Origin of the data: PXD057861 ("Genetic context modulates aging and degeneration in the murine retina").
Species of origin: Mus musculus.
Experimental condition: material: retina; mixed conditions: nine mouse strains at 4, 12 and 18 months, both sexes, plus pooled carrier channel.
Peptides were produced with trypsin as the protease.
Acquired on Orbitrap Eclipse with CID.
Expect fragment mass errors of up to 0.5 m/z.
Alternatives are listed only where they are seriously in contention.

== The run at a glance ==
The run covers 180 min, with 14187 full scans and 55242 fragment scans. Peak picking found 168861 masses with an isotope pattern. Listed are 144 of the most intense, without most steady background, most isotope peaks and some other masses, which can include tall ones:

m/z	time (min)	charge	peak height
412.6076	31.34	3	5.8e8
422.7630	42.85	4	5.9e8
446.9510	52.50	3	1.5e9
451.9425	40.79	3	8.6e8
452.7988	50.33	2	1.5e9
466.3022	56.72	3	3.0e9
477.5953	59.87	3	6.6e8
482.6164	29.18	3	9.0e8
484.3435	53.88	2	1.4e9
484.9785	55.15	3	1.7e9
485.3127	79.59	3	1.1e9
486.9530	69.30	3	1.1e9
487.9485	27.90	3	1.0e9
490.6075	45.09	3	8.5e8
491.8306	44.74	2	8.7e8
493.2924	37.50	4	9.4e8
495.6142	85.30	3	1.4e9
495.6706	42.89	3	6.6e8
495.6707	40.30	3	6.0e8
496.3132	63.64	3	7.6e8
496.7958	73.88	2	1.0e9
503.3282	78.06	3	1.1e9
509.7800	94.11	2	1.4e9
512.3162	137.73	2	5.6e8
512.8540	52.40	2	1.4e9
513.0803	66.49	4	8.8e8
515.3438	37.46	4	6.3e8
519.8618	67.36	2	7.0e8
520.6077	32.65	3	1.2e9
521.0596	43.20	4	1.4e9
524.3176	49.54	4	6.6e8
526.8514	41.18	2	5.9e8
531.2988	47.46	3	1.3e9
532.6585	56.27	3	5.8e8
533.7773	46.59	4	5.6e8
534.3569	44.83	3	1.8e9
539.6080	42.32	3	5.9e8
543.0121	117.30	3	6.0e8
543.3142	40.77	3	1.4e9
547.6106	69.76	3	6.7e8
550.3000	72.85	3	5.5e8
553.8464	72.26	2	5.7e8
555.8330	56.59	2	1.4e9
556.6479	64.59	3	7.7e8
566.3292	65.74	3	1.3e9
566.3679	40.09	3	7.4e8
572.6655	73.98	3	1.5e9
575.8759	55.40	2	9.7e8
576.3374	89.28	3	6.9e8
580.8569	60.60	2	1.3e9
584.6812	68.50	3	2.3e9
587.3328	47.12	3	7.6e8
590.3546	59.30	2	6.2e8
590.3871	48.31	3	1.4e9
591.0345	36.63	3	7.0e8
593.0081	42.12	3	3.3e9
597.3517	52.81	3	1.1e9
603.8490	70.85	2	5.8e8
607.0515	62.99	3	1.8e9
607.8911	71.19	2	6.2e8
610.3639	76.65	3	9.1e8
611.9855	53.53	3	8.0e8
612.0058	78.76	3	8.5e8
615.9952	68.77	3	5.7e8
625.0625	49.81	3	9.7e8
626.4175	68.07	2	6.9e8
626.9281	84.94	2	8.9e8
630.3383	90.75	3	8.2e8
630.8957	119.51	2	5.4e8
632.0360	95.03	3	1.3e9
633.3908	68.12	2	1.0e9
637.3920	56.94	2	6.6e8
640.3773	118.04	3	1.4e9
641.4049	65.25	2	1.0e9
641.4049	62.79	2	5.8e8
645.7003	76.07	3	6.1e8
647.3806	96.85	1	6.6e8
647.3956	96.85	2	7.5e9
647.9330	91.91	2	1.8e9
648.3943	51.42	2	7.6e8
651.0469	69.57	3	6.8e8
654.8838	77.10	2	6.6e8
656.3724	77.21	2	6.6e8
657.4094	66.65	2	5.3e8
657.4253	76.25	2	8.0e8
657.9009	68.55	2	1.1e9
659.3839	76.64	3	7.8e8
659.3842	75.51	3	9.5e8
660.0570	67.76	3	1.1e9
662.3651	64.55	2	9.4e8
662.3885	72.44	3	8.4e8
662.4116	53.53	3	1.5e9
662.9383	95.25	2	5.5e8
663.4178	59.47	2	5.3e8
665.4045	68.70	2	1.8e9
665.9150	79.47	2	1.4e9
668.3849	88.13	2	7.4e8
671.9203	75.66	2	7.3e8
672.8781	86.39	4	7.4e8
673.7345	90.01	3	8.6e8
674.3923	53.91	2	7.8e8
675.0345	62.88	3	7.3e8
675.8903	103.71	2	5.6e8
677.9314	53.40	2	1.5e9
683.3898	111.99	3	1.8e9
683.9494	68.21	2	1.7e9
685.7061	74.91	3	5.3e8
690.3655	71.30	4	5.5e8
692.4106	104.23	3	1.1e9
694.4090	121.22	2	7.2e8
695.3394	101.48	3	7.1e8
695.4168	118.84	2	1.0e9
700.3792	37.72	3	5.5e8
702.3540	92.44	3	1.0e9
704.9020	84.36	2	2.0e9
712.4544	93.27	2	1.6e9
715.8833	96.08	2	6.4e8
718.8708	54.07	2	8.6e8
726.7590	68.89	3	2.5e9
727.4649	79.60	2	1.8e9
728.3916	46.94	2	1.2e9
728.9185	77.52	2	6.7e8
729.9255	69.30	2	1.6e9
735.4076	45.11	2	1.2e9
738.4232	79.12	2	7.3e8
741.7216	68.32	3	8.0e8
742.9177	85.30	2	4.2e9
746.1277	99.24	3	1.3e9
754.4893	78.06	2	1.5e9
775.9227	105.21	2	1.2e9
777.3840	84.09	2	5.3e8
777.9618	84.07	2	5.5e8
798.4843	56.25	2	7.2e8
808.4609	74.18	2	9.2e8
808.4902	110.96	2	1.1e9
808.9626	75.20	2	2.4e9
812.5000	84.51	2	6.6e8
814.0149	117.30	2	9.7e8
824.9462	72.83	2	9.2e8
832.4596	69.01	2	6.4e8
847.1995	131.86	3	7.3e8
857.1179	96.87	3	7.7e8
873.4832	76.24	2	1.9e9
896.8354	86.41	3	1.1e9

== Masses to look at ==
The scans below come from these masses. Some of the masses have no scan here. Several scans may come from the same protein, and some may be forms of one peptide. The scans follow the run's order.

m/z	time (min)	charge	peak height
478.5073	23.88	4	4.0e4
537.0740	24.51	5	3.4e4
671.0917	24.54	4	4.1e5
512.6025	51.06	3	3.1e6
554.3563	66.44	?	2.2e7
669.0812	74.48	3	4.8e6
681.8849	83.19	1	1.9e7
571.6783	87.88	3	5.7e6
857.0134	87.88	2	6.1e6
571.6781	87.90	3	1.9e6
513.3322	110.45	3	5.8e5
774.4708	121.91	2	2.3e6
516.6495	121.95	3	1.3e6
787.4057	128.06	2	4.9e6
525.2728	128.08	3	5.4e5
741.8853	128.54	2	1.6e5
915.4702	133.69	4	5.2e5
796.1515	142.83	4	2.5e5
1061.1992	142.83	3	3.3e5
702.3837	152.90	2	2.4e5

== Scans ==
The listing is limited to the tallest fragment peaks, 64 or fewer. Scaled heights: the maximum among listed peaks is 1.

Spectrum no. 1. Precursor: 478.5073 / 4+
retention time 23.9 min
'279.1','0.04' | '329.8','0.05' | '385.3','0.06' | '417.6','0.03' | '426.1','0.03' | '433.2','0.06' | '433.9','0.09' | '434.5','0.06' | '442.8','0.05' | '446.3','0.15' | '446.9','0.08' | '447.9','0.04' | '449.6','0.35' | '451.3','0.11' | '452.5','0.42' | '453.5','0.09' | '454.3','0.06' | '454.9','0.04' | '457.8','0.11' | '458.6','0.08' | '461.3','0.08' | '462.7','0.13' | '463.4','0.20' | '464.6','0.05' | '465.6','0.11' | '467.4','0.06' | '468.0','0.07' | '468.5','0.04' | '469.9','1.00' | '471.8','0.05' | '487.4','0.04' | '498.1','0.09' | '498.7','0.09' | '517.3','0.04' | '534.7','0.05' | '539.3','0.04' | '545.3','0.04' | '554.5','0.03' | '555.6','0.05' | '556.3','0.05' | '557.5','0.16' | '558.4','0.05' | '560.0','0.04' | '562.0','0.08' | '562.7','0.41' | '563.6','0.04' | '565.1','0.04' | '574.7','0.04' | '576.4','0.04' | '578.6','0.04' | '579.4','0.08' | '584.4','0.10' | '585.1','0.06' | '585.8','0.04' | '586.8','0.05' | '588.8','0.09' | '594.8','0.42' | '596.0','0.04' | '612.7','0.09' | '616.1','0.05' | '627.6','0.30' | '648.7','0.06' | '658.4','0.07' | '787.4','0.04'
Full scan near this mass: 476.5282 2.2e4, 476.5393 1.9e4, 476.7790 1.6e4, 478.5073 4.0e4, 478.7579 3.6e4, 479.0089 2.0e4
Sequence: [TMTpro]-EK[TMTpro]EEETSGHTR [near certain]
Fragment annotation: {"433.9": "b1", "449.6": "y8-H2O++", "469.9": "y4", "498.1": "b3++", "562.7": "b4++", "579.4": "b10+++", "627.6": "b5++"}

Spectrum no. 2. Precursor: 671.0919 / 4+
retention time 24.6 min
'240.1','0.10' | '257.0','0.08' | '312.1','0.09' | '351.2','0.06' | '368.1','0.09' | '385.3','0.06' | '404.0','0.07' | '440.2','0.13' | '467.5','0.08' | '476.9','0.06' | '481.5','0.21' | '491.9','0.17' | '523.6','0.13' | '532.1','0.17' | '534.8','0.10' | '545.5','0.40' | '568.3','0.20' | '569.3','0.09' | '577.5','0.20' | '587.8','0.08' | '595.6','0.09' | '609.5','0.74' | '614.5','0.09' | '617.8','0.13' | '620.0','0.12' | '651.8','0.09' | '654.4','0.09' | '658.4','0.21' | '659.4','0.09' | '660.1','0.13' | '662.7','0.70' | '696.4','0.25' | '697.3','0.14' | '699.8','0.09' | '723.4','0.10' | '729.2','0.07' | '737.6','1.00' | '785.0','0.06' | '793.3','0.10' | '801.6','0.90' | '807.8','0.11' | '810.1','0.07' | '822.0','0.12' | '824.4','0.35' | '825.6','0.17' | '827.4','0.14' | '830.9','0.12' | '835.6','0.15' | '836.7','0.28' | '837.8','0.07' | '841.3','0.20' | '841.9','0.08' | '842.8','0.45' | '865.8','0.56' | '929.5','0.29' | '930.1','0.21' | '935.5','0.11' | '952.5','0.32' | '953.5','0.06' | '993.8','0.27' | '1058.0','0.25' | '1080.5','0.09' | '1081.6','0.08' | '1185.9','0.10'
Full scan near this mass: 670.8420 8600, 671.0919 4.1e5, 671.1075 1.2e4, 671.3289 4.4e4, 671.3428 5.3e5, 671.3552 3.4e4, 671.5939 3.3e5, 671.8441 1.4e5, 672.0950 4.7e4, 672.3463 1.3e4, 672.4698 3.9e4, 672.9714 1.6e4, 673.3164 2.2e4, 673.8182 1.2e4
Sequence: [TMTpro]-LREEEQQQQQQQQQQQHR [near certain]
Fragment annotation: {"312.1": "y2", "440.2": "y3", "476.9": "y7++", "481.5": "b5++", "545.5": "b6++", "568.3": "y4", "569.3": "y4 isotope", "609.5": "b7++", "696.4": "y5", "697.3": "y5 isotope", "737.6": "b9++", "801.6": "b10++", "824.4": "y6", "836.7": "b17+++", "865.8": "b11++", "929.5": "b12++", "935.5": "y7-NH3", "952.5": "y7", "953.5": "y7 isotope", "993.8": "b13++", "1058.0": "b14++", "1080.5": "y8", "1185.9": "b16++"}

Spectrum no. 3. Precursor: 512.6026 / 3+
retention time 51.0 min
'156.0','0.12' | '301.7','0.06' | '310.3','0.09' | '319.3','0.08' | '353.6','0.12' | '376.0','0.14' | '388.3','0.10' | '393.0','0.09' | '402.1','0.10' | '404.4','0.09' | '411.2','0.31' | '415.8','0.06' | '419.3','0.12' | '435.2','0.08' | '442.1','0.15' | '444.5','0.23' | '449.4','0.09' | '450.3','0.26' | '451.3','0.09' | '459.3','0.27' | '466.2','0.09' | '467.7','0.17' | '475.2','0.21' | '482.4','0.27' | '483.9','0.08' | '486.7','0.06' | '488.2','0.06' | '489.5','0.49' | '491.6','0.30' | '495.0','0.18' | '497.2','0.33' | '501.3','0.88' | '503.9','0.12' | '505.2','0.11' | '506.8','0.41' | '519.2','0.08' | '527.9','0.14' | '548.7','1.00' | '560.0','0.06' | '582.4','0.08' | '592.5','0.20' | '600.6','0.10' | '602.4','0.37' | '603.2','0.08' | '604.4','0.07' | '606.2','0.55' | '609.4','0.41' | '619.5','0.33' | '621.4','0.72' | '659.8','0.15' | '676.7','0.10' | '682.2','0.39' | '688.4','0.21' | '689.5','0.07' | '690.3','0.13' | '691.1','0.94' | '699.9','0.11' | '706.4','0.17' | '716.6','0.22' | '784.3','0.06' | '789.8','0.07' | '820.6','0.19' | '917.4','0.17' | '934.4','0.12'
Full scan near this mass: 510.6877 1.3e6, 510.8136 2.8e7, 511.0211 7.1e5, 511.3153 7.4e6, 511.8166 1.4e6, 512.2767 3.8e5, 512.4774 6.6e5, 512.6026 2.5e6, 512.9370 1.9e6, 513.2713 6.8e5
Sequence: [TMTpro]-ALLNNSHYYH [near certain]
Fragment annotation: {"310.3": "y4++", "319.3": "y2", "415.8": "b5++", "467.7": "y7++", "482.4": "y3", "489.5": "b2", "506.8": "precursor-H2O+++", "519.2": "b7-H2O++", "527.9": "b7++", "600.6": "b8-H2O++", "602.4": "b3", "603.2": "b3 isotope", "609.4": "b8++", "619.5": "y4", "682.2": "b9-H2O++", "691.1": "b9++", "706.4": "y5", "716.6": "b4", "820.6": "y6", "934.4": "y7"}

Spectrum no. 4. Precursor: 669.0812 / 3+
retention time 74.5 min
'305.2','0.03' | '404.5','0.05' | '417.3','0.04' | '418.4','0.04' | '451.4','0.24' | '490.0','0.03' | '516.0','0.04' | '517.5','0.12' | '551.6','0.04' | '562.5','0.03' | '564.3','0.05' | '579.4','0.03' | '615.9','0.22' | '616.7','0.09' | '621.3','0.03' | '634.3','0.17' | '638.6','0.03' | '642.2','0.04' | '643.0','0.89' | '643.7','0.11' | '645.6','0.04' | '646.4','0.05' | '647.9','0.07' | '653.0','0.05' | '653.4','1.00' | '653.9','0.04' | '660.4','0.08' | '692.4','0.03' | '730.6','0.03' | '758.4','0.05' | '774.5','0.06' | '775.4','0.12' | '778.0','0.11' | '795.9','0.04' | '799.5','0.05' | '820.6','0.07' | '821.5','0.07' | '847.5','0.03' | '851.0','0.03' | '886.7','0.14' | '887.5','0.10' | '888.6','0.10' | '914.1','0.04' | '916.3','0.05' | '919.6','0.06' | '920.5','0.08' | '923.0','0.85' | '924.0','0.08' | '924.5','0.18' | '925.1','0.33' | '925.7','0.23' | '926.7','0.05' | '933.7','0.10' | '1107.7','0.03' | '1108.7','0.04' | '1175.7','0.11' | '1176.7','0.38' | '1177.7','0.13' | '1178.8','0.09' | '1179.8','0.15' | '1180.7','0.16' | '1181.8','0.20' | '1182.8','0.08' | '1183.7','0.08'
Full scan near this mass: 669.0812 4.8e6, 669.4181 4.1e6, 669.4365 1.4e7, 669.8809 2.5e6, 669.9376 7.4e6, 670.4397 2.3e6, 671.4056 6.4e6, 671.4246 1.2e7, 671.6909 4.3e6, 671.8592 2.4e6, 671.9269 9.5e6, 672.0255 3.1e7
Sequence: [TMTpro]-NQIDLSFK[TMTpro]K[TMTpro] [toss-up]
Fragment annotation: {"451.4": "y1", "615.9": "y5++", "660.4": "b3", "775.4": "b4", "778.0": "b8++"}

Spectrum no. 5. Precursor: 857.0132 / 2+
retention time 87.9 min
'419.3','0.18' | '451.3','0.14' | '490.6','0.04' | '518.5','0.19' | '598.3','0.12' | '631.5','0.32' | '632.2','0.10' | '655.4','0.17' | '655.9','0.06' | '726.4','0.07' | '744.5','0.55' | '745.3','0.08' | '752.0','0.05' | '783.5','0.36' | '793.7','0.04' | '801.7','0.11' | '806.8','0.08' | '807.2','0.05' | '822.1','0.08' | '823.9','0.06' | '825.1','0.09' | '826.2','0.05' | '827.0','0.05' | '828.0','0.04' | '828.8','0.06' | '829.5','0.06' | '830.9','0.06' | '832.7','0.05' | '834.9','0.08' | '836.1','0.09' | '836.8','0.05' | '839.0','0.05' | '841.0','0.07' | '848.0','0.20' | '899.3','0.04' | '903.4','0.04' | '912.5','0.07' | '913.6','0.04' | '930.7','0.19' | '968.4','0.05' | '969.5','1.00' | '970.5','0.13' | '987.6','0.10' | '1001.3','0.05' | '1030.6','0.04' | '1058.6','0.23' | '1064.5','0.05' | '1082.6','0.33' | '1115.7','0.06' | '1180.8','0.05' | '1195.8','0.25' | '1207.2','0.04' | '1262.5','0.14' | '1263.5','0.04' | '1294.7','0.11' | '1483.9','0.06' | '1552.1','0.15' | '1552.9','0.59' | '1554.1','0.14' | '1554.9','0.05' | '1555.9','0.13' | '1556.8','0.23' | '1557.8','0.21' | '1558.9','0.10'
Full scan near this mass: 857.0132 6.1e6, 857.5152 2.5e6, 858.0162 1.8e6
Sequence: [TMTpro]-NVLIGEGAGFK[TMTpro] [near certain]
Fragment annotation: {"419.3": "b1", "451.3": "y1", "518.5": "b2", "598.3": "y2", "631.5": "b3", "655.4": "y3", "744.5": "b4", "745.3": "b4 isotope", "783.5": "y5", "801.7": "b5", "848.0": "precursor-H2O++", "930.7": "b6", "969.5": "y7", "970.5": "y7 isotope", "987.6": "b7", "1030.6": "a8", "1058.6": "b8", "1064.5": "y8-H2O", "1082.6": "y8", "1115.7": "b9", "1195.8": "y9", "1262.5": "b10", "1263.5": "b10 isotope", "1294.7": "y10"}

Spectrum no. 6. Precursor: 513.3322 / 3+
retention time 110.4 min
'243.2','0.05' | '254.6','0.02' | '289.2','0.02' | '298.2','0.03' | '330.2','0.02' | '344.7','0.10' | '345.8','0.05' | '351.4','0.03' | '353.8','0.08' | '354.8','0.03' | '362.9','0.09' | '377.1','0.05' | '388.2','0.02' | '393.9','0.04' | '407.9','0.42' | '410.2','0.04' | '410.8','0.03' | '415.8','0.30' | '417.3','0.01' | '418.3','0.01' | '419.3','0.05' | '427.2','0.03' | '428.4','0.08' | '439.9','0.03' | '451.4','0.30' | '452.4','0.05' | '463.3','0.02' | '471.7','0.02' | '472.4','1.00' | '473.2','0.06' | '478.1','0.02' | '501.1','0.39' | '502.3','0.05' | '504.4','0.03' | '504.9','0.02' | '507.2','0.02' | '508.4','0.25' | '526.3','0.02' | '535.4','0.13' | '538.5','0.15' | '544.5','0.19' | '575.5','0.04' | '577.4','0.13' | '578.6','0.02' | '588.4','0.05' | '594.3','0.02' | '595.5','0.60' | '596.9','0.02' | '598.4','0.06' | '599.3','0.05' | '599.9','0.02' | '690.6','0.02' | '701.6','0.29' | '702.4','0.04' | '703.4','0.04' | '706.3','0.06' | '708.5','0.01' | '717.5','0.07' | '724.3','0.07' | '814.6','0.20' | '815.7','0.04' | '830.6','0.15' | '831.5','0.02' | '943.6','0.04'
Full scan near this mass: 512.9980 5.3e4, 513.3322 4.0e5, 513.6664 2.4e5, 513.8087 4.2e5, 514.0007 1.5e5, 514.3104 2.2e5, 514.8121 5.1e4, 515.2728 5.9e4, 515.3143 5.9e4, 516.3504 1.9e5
Sequence: [TMTpro]-ILGLIESGK[TMTpro] [near certain]
Fragment annotation: {"298.2": "y3++", "351.4": "b4++", "362.9": "y4++", "407.9": "b5++", "451.4": "y1", "452.4": "y1 isotope", "472.4": "b6++", "504.4": "y7++", "508.4": "y2", "535.4": "b8-H2O++", "544.5": "b8++", "577.4": "y3-H2O", "578.6": "y3-H2O isotope", "588.4": "b3", "595.5": "y3", "701.6": "b4", "702.4": "b4 isotope", "814.6": "b5", "815.7": "b5 isotope"}

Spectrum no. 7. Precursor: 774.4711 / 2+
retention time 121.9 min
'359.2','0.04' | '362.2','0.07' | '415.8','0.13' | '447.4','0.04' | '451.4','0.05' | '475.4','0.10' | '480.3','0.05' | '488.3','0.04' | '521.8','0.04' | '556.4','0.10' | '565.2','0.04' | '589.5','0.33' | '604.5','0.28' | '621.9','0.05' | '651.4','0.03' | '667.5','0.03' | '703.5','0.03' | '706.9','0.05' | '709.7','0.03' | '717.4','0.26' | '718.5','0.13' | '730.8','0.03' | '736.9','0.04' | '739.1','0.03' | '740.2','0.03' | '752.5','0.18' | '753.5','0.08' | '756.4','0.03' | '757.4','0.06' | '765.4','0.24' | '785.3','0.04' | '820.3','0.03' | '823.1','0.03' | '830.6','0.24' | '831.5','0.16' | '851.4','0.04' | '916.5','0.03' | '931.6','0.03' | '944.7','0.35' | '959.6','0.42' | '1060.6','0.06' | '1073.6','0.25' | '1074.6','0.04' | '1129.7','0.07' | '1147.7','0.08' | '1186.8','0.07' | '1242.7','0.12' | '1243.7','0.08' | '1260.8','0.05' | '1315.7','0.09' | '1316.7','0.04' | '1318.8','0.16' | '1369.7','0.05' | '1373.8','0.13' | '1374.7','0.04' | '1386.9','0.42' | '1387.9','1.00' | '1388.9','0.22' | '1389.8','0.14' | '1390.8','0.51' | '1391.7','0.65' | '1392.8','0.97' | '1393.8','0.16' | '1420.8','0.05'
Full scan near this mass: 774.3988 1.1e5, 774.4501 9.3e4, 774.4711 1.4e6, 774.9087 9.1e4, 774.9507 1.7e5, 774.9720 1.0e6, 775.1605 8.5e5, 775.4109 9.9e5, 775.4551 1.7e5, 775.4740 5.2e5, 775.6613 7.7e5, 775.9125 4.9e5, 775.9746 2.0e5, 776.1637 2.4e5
Sequence: [TMTpro]-GLELLETSLLR [near certain]
Fragment annotation: {"362.2": "b1", "447.4": "a2", "475.4": "b2", "488.3": "y4", "589.5": "y5", "604.5": "b3", "717.4": "b4", "718.5": "y6", "765.4": "precursor-H2O++", "830.6": "b5", "831.5": "y7", "931.6": "a6", "944.7": "y8", "959.6": "b6", "1060.6": "b7", "1073.6": "y9", "1074.6": "y9 isotope", "1129.7": "b8-H2O", "1147.7": "b8", "1186.8": "y10", "1242.7": "b9-H2O", "1243.7": "b9-H2O isotope", "1260.8": "b9", "1373.8": "b10", "1374.7": "b10 isotope"}

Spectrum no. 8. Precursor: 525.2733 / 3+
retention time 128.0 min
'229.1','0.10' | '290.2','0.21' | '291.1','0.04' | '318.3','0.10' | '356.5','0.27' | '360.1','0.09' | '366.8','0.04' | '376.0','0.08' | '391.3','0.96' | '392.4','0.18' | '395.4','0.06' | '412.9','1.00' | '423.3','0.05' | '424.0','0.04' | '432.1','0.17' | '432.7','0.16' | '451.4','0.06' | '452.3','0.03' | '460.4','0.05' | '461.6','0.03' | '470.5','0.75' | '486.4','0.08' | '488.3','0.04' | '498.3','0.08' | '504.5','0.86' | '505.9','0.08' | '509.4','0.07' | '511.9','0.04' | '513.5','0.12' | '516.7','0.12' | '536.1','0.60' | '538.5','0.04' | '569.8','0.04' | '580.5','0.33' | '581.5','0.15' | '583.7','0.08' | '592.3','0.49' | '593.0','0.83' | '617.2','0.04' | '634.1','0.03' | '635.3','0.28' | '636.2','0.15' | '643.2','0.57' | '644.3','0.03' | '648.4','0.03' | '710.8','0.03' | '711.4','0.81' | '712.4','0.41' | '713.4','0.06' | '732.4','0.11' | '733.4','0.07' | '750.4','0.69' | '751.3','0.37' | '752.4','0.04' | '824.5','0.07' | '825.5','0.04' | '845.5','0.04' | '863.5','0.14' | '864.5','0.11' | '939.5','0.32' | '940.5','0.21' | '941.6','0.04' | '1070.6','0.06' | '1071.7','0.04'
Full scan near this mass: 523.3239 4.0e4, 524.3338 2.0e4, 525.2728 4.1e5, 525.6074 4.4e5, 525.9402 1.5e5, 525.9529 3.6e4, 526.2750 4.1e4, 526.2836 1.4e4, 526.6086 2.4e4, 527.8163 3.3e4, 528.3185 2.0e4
Sequence: [TMTpro]-FGAMLDMLTDR [near certain]
Fragment annotation: {"290.2": "y2", "318.3": "y5++", "356.5": "b4++", "376.0": "y6++", "391.3": "y3", "392.4": "y3 isotope", "412.9": "b5++", "423.3": "y7-H2O++", "432.1": "y7++", "470.5": "b6++", "504.5": "y4", "509.4": "b2", "536.1": "b7++", "580.5": "b3", "581.5": "b3 isotope", "592.3": "b8++", "635.3": "y5", "636.2": "y5 isotope", "643.2": "b9++", "711.4": "b4", "712.4": "b4 isotope", "732.4": "y6-H2O", "750.4": "y6", "751.3": "y6 isotope", "824.5": "b5", "825.5": "b5 isotope", "863.5": "y7", "939.5": "b6", "940.5": "b6 isotope", "1070.6": "b7", "1071.7": "b7 isotope"}

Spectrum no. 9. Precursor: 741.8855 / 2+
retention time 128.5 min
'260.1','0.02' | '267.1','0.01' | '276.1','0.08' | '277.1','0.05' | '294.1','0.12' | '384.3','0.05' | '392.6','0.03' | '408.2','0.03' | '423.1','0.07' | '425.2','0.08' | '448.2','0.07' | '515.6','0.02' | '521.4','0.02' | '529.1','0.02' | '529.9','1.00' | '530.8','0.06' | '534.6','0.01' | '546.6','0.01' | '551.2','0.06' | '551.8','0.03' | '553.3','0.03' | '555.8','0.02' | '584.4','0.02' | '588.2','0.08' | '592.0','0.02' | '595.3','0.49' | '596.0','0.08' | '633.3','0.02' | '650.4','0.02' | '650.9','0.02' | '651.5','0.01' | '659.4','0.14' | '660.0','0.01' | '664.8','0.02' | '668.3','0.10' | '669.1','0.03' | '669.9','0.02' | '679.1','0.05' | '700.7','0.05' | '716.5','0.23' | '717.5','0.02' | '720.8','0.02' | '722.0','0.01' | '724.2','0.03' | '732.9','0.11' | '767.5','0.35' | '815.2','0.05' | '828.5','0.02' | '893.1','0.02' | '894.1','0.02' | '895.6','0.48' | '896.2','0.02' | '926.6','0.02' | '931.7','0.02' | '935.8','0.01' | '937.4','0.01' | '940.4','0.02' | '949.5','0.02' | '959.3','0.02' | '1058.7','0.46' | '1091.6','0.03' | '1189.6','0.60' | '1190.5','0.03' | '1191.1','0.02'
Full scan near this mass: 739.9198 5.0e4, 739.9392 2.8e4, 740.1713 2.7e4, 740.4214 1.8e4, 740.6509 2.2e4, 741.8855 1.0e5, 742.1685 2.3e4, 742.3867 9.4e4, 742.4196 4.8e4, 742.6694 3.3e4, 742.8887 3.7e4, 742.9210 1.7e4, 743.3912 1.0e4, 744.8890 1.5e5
Sequence: [TMTpro]-SYLVQYMQF [near certain]
Fragment annotation: {"276.1": "y2-H2O", "294.1": "y2", "408.2": "y3-NH3", "425.2": "y3", "588.2": "y4", "668.3": "b3", "669.1": "b3 isotope", "716.5": "y5", "717.5": "y5 isotope", "732.9": "precursor-H2O++", "767.5": "b4", "815.2": "y6", "895.6": "b5", "1058.7": "b6", "1091.6": "y8", "1189.6": "b7", "1190.5": "b7 isotope"}

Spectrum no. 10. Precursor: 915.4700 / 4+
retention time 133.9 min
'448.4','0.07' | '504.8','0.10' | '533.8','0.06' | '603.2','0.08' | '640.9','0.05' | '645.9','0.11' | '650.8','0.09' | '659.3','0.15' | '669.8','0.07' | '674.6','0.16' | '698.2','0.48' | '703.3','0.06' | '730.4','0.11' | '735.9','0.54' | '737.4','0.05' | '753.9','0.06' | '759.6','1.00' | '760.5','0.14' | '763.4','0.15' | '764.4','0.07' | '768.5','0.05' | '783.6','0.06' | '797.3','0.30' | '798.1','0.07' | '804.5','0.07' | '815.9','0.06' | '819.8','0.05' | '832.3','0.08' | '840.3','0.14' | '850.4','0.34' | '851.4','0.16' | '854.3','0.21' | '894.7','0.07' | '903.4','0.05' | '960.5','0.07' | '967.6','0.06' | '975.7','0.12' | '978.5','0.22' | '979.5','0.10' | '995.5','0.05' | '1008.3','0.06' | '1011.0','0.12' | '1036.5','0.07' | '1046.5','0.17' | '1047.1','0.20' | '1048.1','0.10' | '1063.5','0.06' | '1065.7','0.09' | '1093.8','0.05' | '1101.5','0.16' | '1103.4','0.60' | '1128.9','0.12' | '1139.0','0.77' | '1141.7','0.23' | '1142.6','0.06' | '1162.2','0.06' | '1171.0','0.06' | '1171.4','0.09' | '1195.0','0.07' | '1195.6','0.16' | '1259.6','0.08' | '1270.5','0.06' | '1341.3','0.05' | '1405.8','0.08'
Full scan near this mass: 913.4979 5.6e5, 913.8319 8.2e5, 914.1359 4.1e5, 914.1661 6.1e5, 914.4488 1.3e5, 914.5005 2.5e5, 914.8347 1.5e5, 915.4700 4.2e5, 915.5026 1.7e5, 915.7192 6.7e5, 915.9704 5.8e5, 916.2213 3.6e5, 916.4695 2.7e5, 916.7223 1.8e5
Sequence: [TMTpro]-VLGAHILGPGAGEMVNEAALALEYGASC[Carbamidomethyl]EDIAR [near certain]
Fragment annotation: {"448.4": "b6++", "504.8": "b7++", "603.2": "y5", "645.9": "b11++", "674.6": "b12++", "763.4": "y6", "764.4": "y6 isotope", "804.5": "b14++", "832.3": "y7-H2O", "850.4": "y7", "851.4": "y7 isotope", "854.3": "b15++", "903.4": "y8-H2O", "960.5": "y9-H2O", "975.7": "b17++", "978.5": "y9", "979.5": "y9 isotope", "1011.0": "b18++", "1046.5": "b19++", "1065.7": "b8", "1103.4": "b20++", "1139.0": "b21++", "1141.7": "y10", "1142.6": "y10 isotope", "1195.6": "b22++", "1270.5": "y11", "1341.3": "b24++"}

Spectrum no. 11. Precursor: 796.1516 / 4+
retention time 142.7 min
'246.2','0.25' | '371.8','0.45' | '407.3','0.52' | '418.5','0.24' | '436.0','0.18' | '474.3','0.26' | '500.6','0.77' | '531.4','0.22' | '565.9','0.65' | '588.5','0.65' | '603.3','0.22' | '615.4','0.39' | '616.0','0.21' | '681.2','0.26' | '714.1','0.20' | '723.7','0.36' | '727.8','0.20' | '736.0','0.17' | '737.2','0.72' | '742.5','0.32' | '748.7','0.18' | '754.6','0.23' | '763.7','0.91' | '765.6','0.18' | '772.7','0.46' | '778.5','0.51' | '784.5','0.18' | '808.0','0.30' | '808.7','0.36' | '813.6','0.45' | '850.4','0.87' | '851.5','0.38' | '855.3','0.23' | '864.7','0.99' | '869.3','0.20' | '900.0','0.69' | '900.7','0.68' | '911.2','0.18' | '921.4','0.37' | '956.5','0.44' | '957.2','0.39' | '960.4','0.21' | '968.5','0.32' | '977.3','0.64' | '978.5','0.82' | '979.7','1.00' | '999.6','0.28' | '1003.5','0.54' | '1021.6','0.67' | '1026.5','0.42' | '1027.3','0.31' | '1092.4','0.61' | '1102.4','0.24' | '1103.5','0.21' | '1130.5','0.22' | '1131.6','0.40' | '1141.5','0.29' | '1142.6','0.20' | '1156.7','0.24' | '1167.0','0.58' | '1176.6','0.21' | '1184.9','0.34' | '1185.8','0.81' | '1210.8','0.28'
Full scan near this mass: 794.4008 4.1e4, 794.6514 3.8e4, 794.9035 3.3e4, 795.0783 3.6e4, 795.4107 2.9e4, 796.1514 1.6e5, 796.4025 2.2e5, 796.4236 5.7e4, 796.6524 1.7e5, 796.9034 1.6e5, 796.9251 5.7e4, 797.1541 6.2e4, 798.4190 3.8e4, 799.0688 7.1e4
Compared with scan 10, this peptide measures about 477.27 Da lighter. Recurring here: scan 10's y5, y7, y9 and y10. Shifted by that mass, divided by the ion's charge: scan 10's b8 to 588.5 (b3 here), b12++ to 436.0 (b7++ here), b19++ to 808.0 (b14++ here), b20++ to 864.7 (b15++ here), b21++ to 900.0 (b16++ here).
Sequence: [TMTpro]-ILGPGAGEMVNEAALALEYGASC[Carbamidomethyl]EDIAR [near certain]
Fragment annotation: {"246.2": "y2", "418.5": "b1", "436.0": "b7++", "474.3": "y4", "531.4": "b2", "588.5": "b3", "603.3": "y5", "742.5": "b5", "784.5": "y14++", "808.0": "b14++", "813.6": "b6", "850.4": "y7", "851.5": "y7 isotope", "855.3": "y16++ or b15-H2O++", "864.7": "b15++", "900.0": "b16++", "911.2": "y17-H2O++", "921.4": "y8", "956.5": "b17++", "960.4": "y9-H2O", "977.3": "y18++", "978.5": "y9", "999.6": "b8", "1026.5": "y19++", "1092.4": "y20++", "1131.6": "b20++", "1141.5": "y10", "1142.6": "y10 isotope", "1156.7": "y21++", "1167.0": "b21++", "1184.9": "y22++"}

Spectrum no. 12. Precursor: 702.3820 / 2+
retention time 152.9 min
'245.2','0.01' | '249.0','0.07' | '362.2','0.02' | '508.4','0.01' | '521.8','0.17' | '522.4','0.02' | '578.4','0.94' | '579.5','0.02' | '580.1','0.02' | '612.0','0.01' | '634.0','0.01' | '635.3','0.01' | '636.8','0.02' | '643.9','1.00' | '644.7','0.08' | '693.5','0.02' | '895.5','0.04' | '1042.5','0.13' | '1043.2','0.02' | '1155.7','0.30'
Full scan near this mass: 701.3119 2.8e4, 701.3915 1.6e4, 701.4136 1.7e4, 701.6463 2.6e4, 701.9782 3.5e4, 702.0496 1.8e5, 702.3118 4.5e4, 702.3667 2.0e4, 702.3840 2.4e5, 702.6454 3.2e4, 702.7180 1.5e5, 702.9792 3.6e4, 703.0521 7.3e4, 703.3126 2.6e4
Sequence: [TMTpro]-LTDFNFLMV [near certain]
Fragment annotation: {"249.0": "y2", "362.2": "y3", "895.5": "b5", "1042.5": "b6", "1155.7": "b7"}

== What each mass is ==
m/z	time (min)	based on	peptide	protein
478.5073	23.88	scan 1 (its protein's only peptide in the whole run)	[TMTpro]-EK[TMTpro]EEETSGHTR	Msh6 (rests on one peptide)
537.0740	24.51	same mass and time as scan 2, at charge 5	[TMTpro]-LREEEQQQQQQQQQQQHR	Lemd3
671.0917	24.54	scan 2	[TMTpro]-LREEEQQQQQQQQQQQHR	Lemd3
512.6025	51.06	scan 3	[TMTpro]-ALLNNSHYYH	Dld
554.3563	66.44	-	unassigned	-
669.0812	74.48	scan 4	[TMTpro]-NQIDLSFK[TMTpro]K[TMTpro] (uncertain)	Glmn, if the peptide is right
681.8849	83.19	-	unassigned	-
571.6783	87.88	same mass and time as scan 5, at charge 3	[TMTpro]-NVLIGEGAGFK[TMTpro]	Acadm
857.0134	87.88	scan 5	[TMTpro]-NVLIGEGAGFK[TMTpro]	Acadm
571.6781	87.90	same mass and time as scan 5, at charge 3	[TMTpro]-NVLIGEGAGFK[TMTpro]	Acadm
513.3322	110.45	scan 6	[TMTpro]-ILGLIESGK[TMTpro]	Aldh1a7
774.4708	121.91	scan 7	[TMTpro]-GLELLETSLLR	Glmn
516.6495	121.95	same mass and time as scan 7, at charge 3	[TMTpro]-GLELLETSLLR	Glmn
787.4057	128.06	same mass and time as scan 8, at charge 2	[TMTpro]-FGAMLDMLTDR	Cdipt
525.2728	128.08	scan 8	[TMTpro]-FGAMLDMLTDR	Cdipt
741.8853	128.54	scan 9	[TMTpro]-SYLVQYMQF	Upf1
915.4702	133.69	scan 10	[TMTpro]-VLGAHILGPGAGEMVNEAALALEYGASC[Carbamidomethyl]EDIAR	Dld
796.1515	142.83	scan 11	[TMTpro]-ILGPGAGEMVNEAALALEYGASC[Carbamidomethyl]EDIAR	Dld
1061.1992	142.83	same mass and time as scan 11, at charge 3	[TMTpro]-ILGPGAGEMVNEAALALEYGASC[Carbamidomethyl]EDIAR	Dld
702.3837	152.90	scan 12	[TMTpro]-LTDFNFLMV	Prkca (or a close relative)

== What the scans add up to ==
- Scans 3, 10 and 11: 3 peptides of Dihydrolipoyl dehydrogenase, mitochondrial (Dld, O08749). These scans cover residues 90-99 and 450-482 of its 509 residues.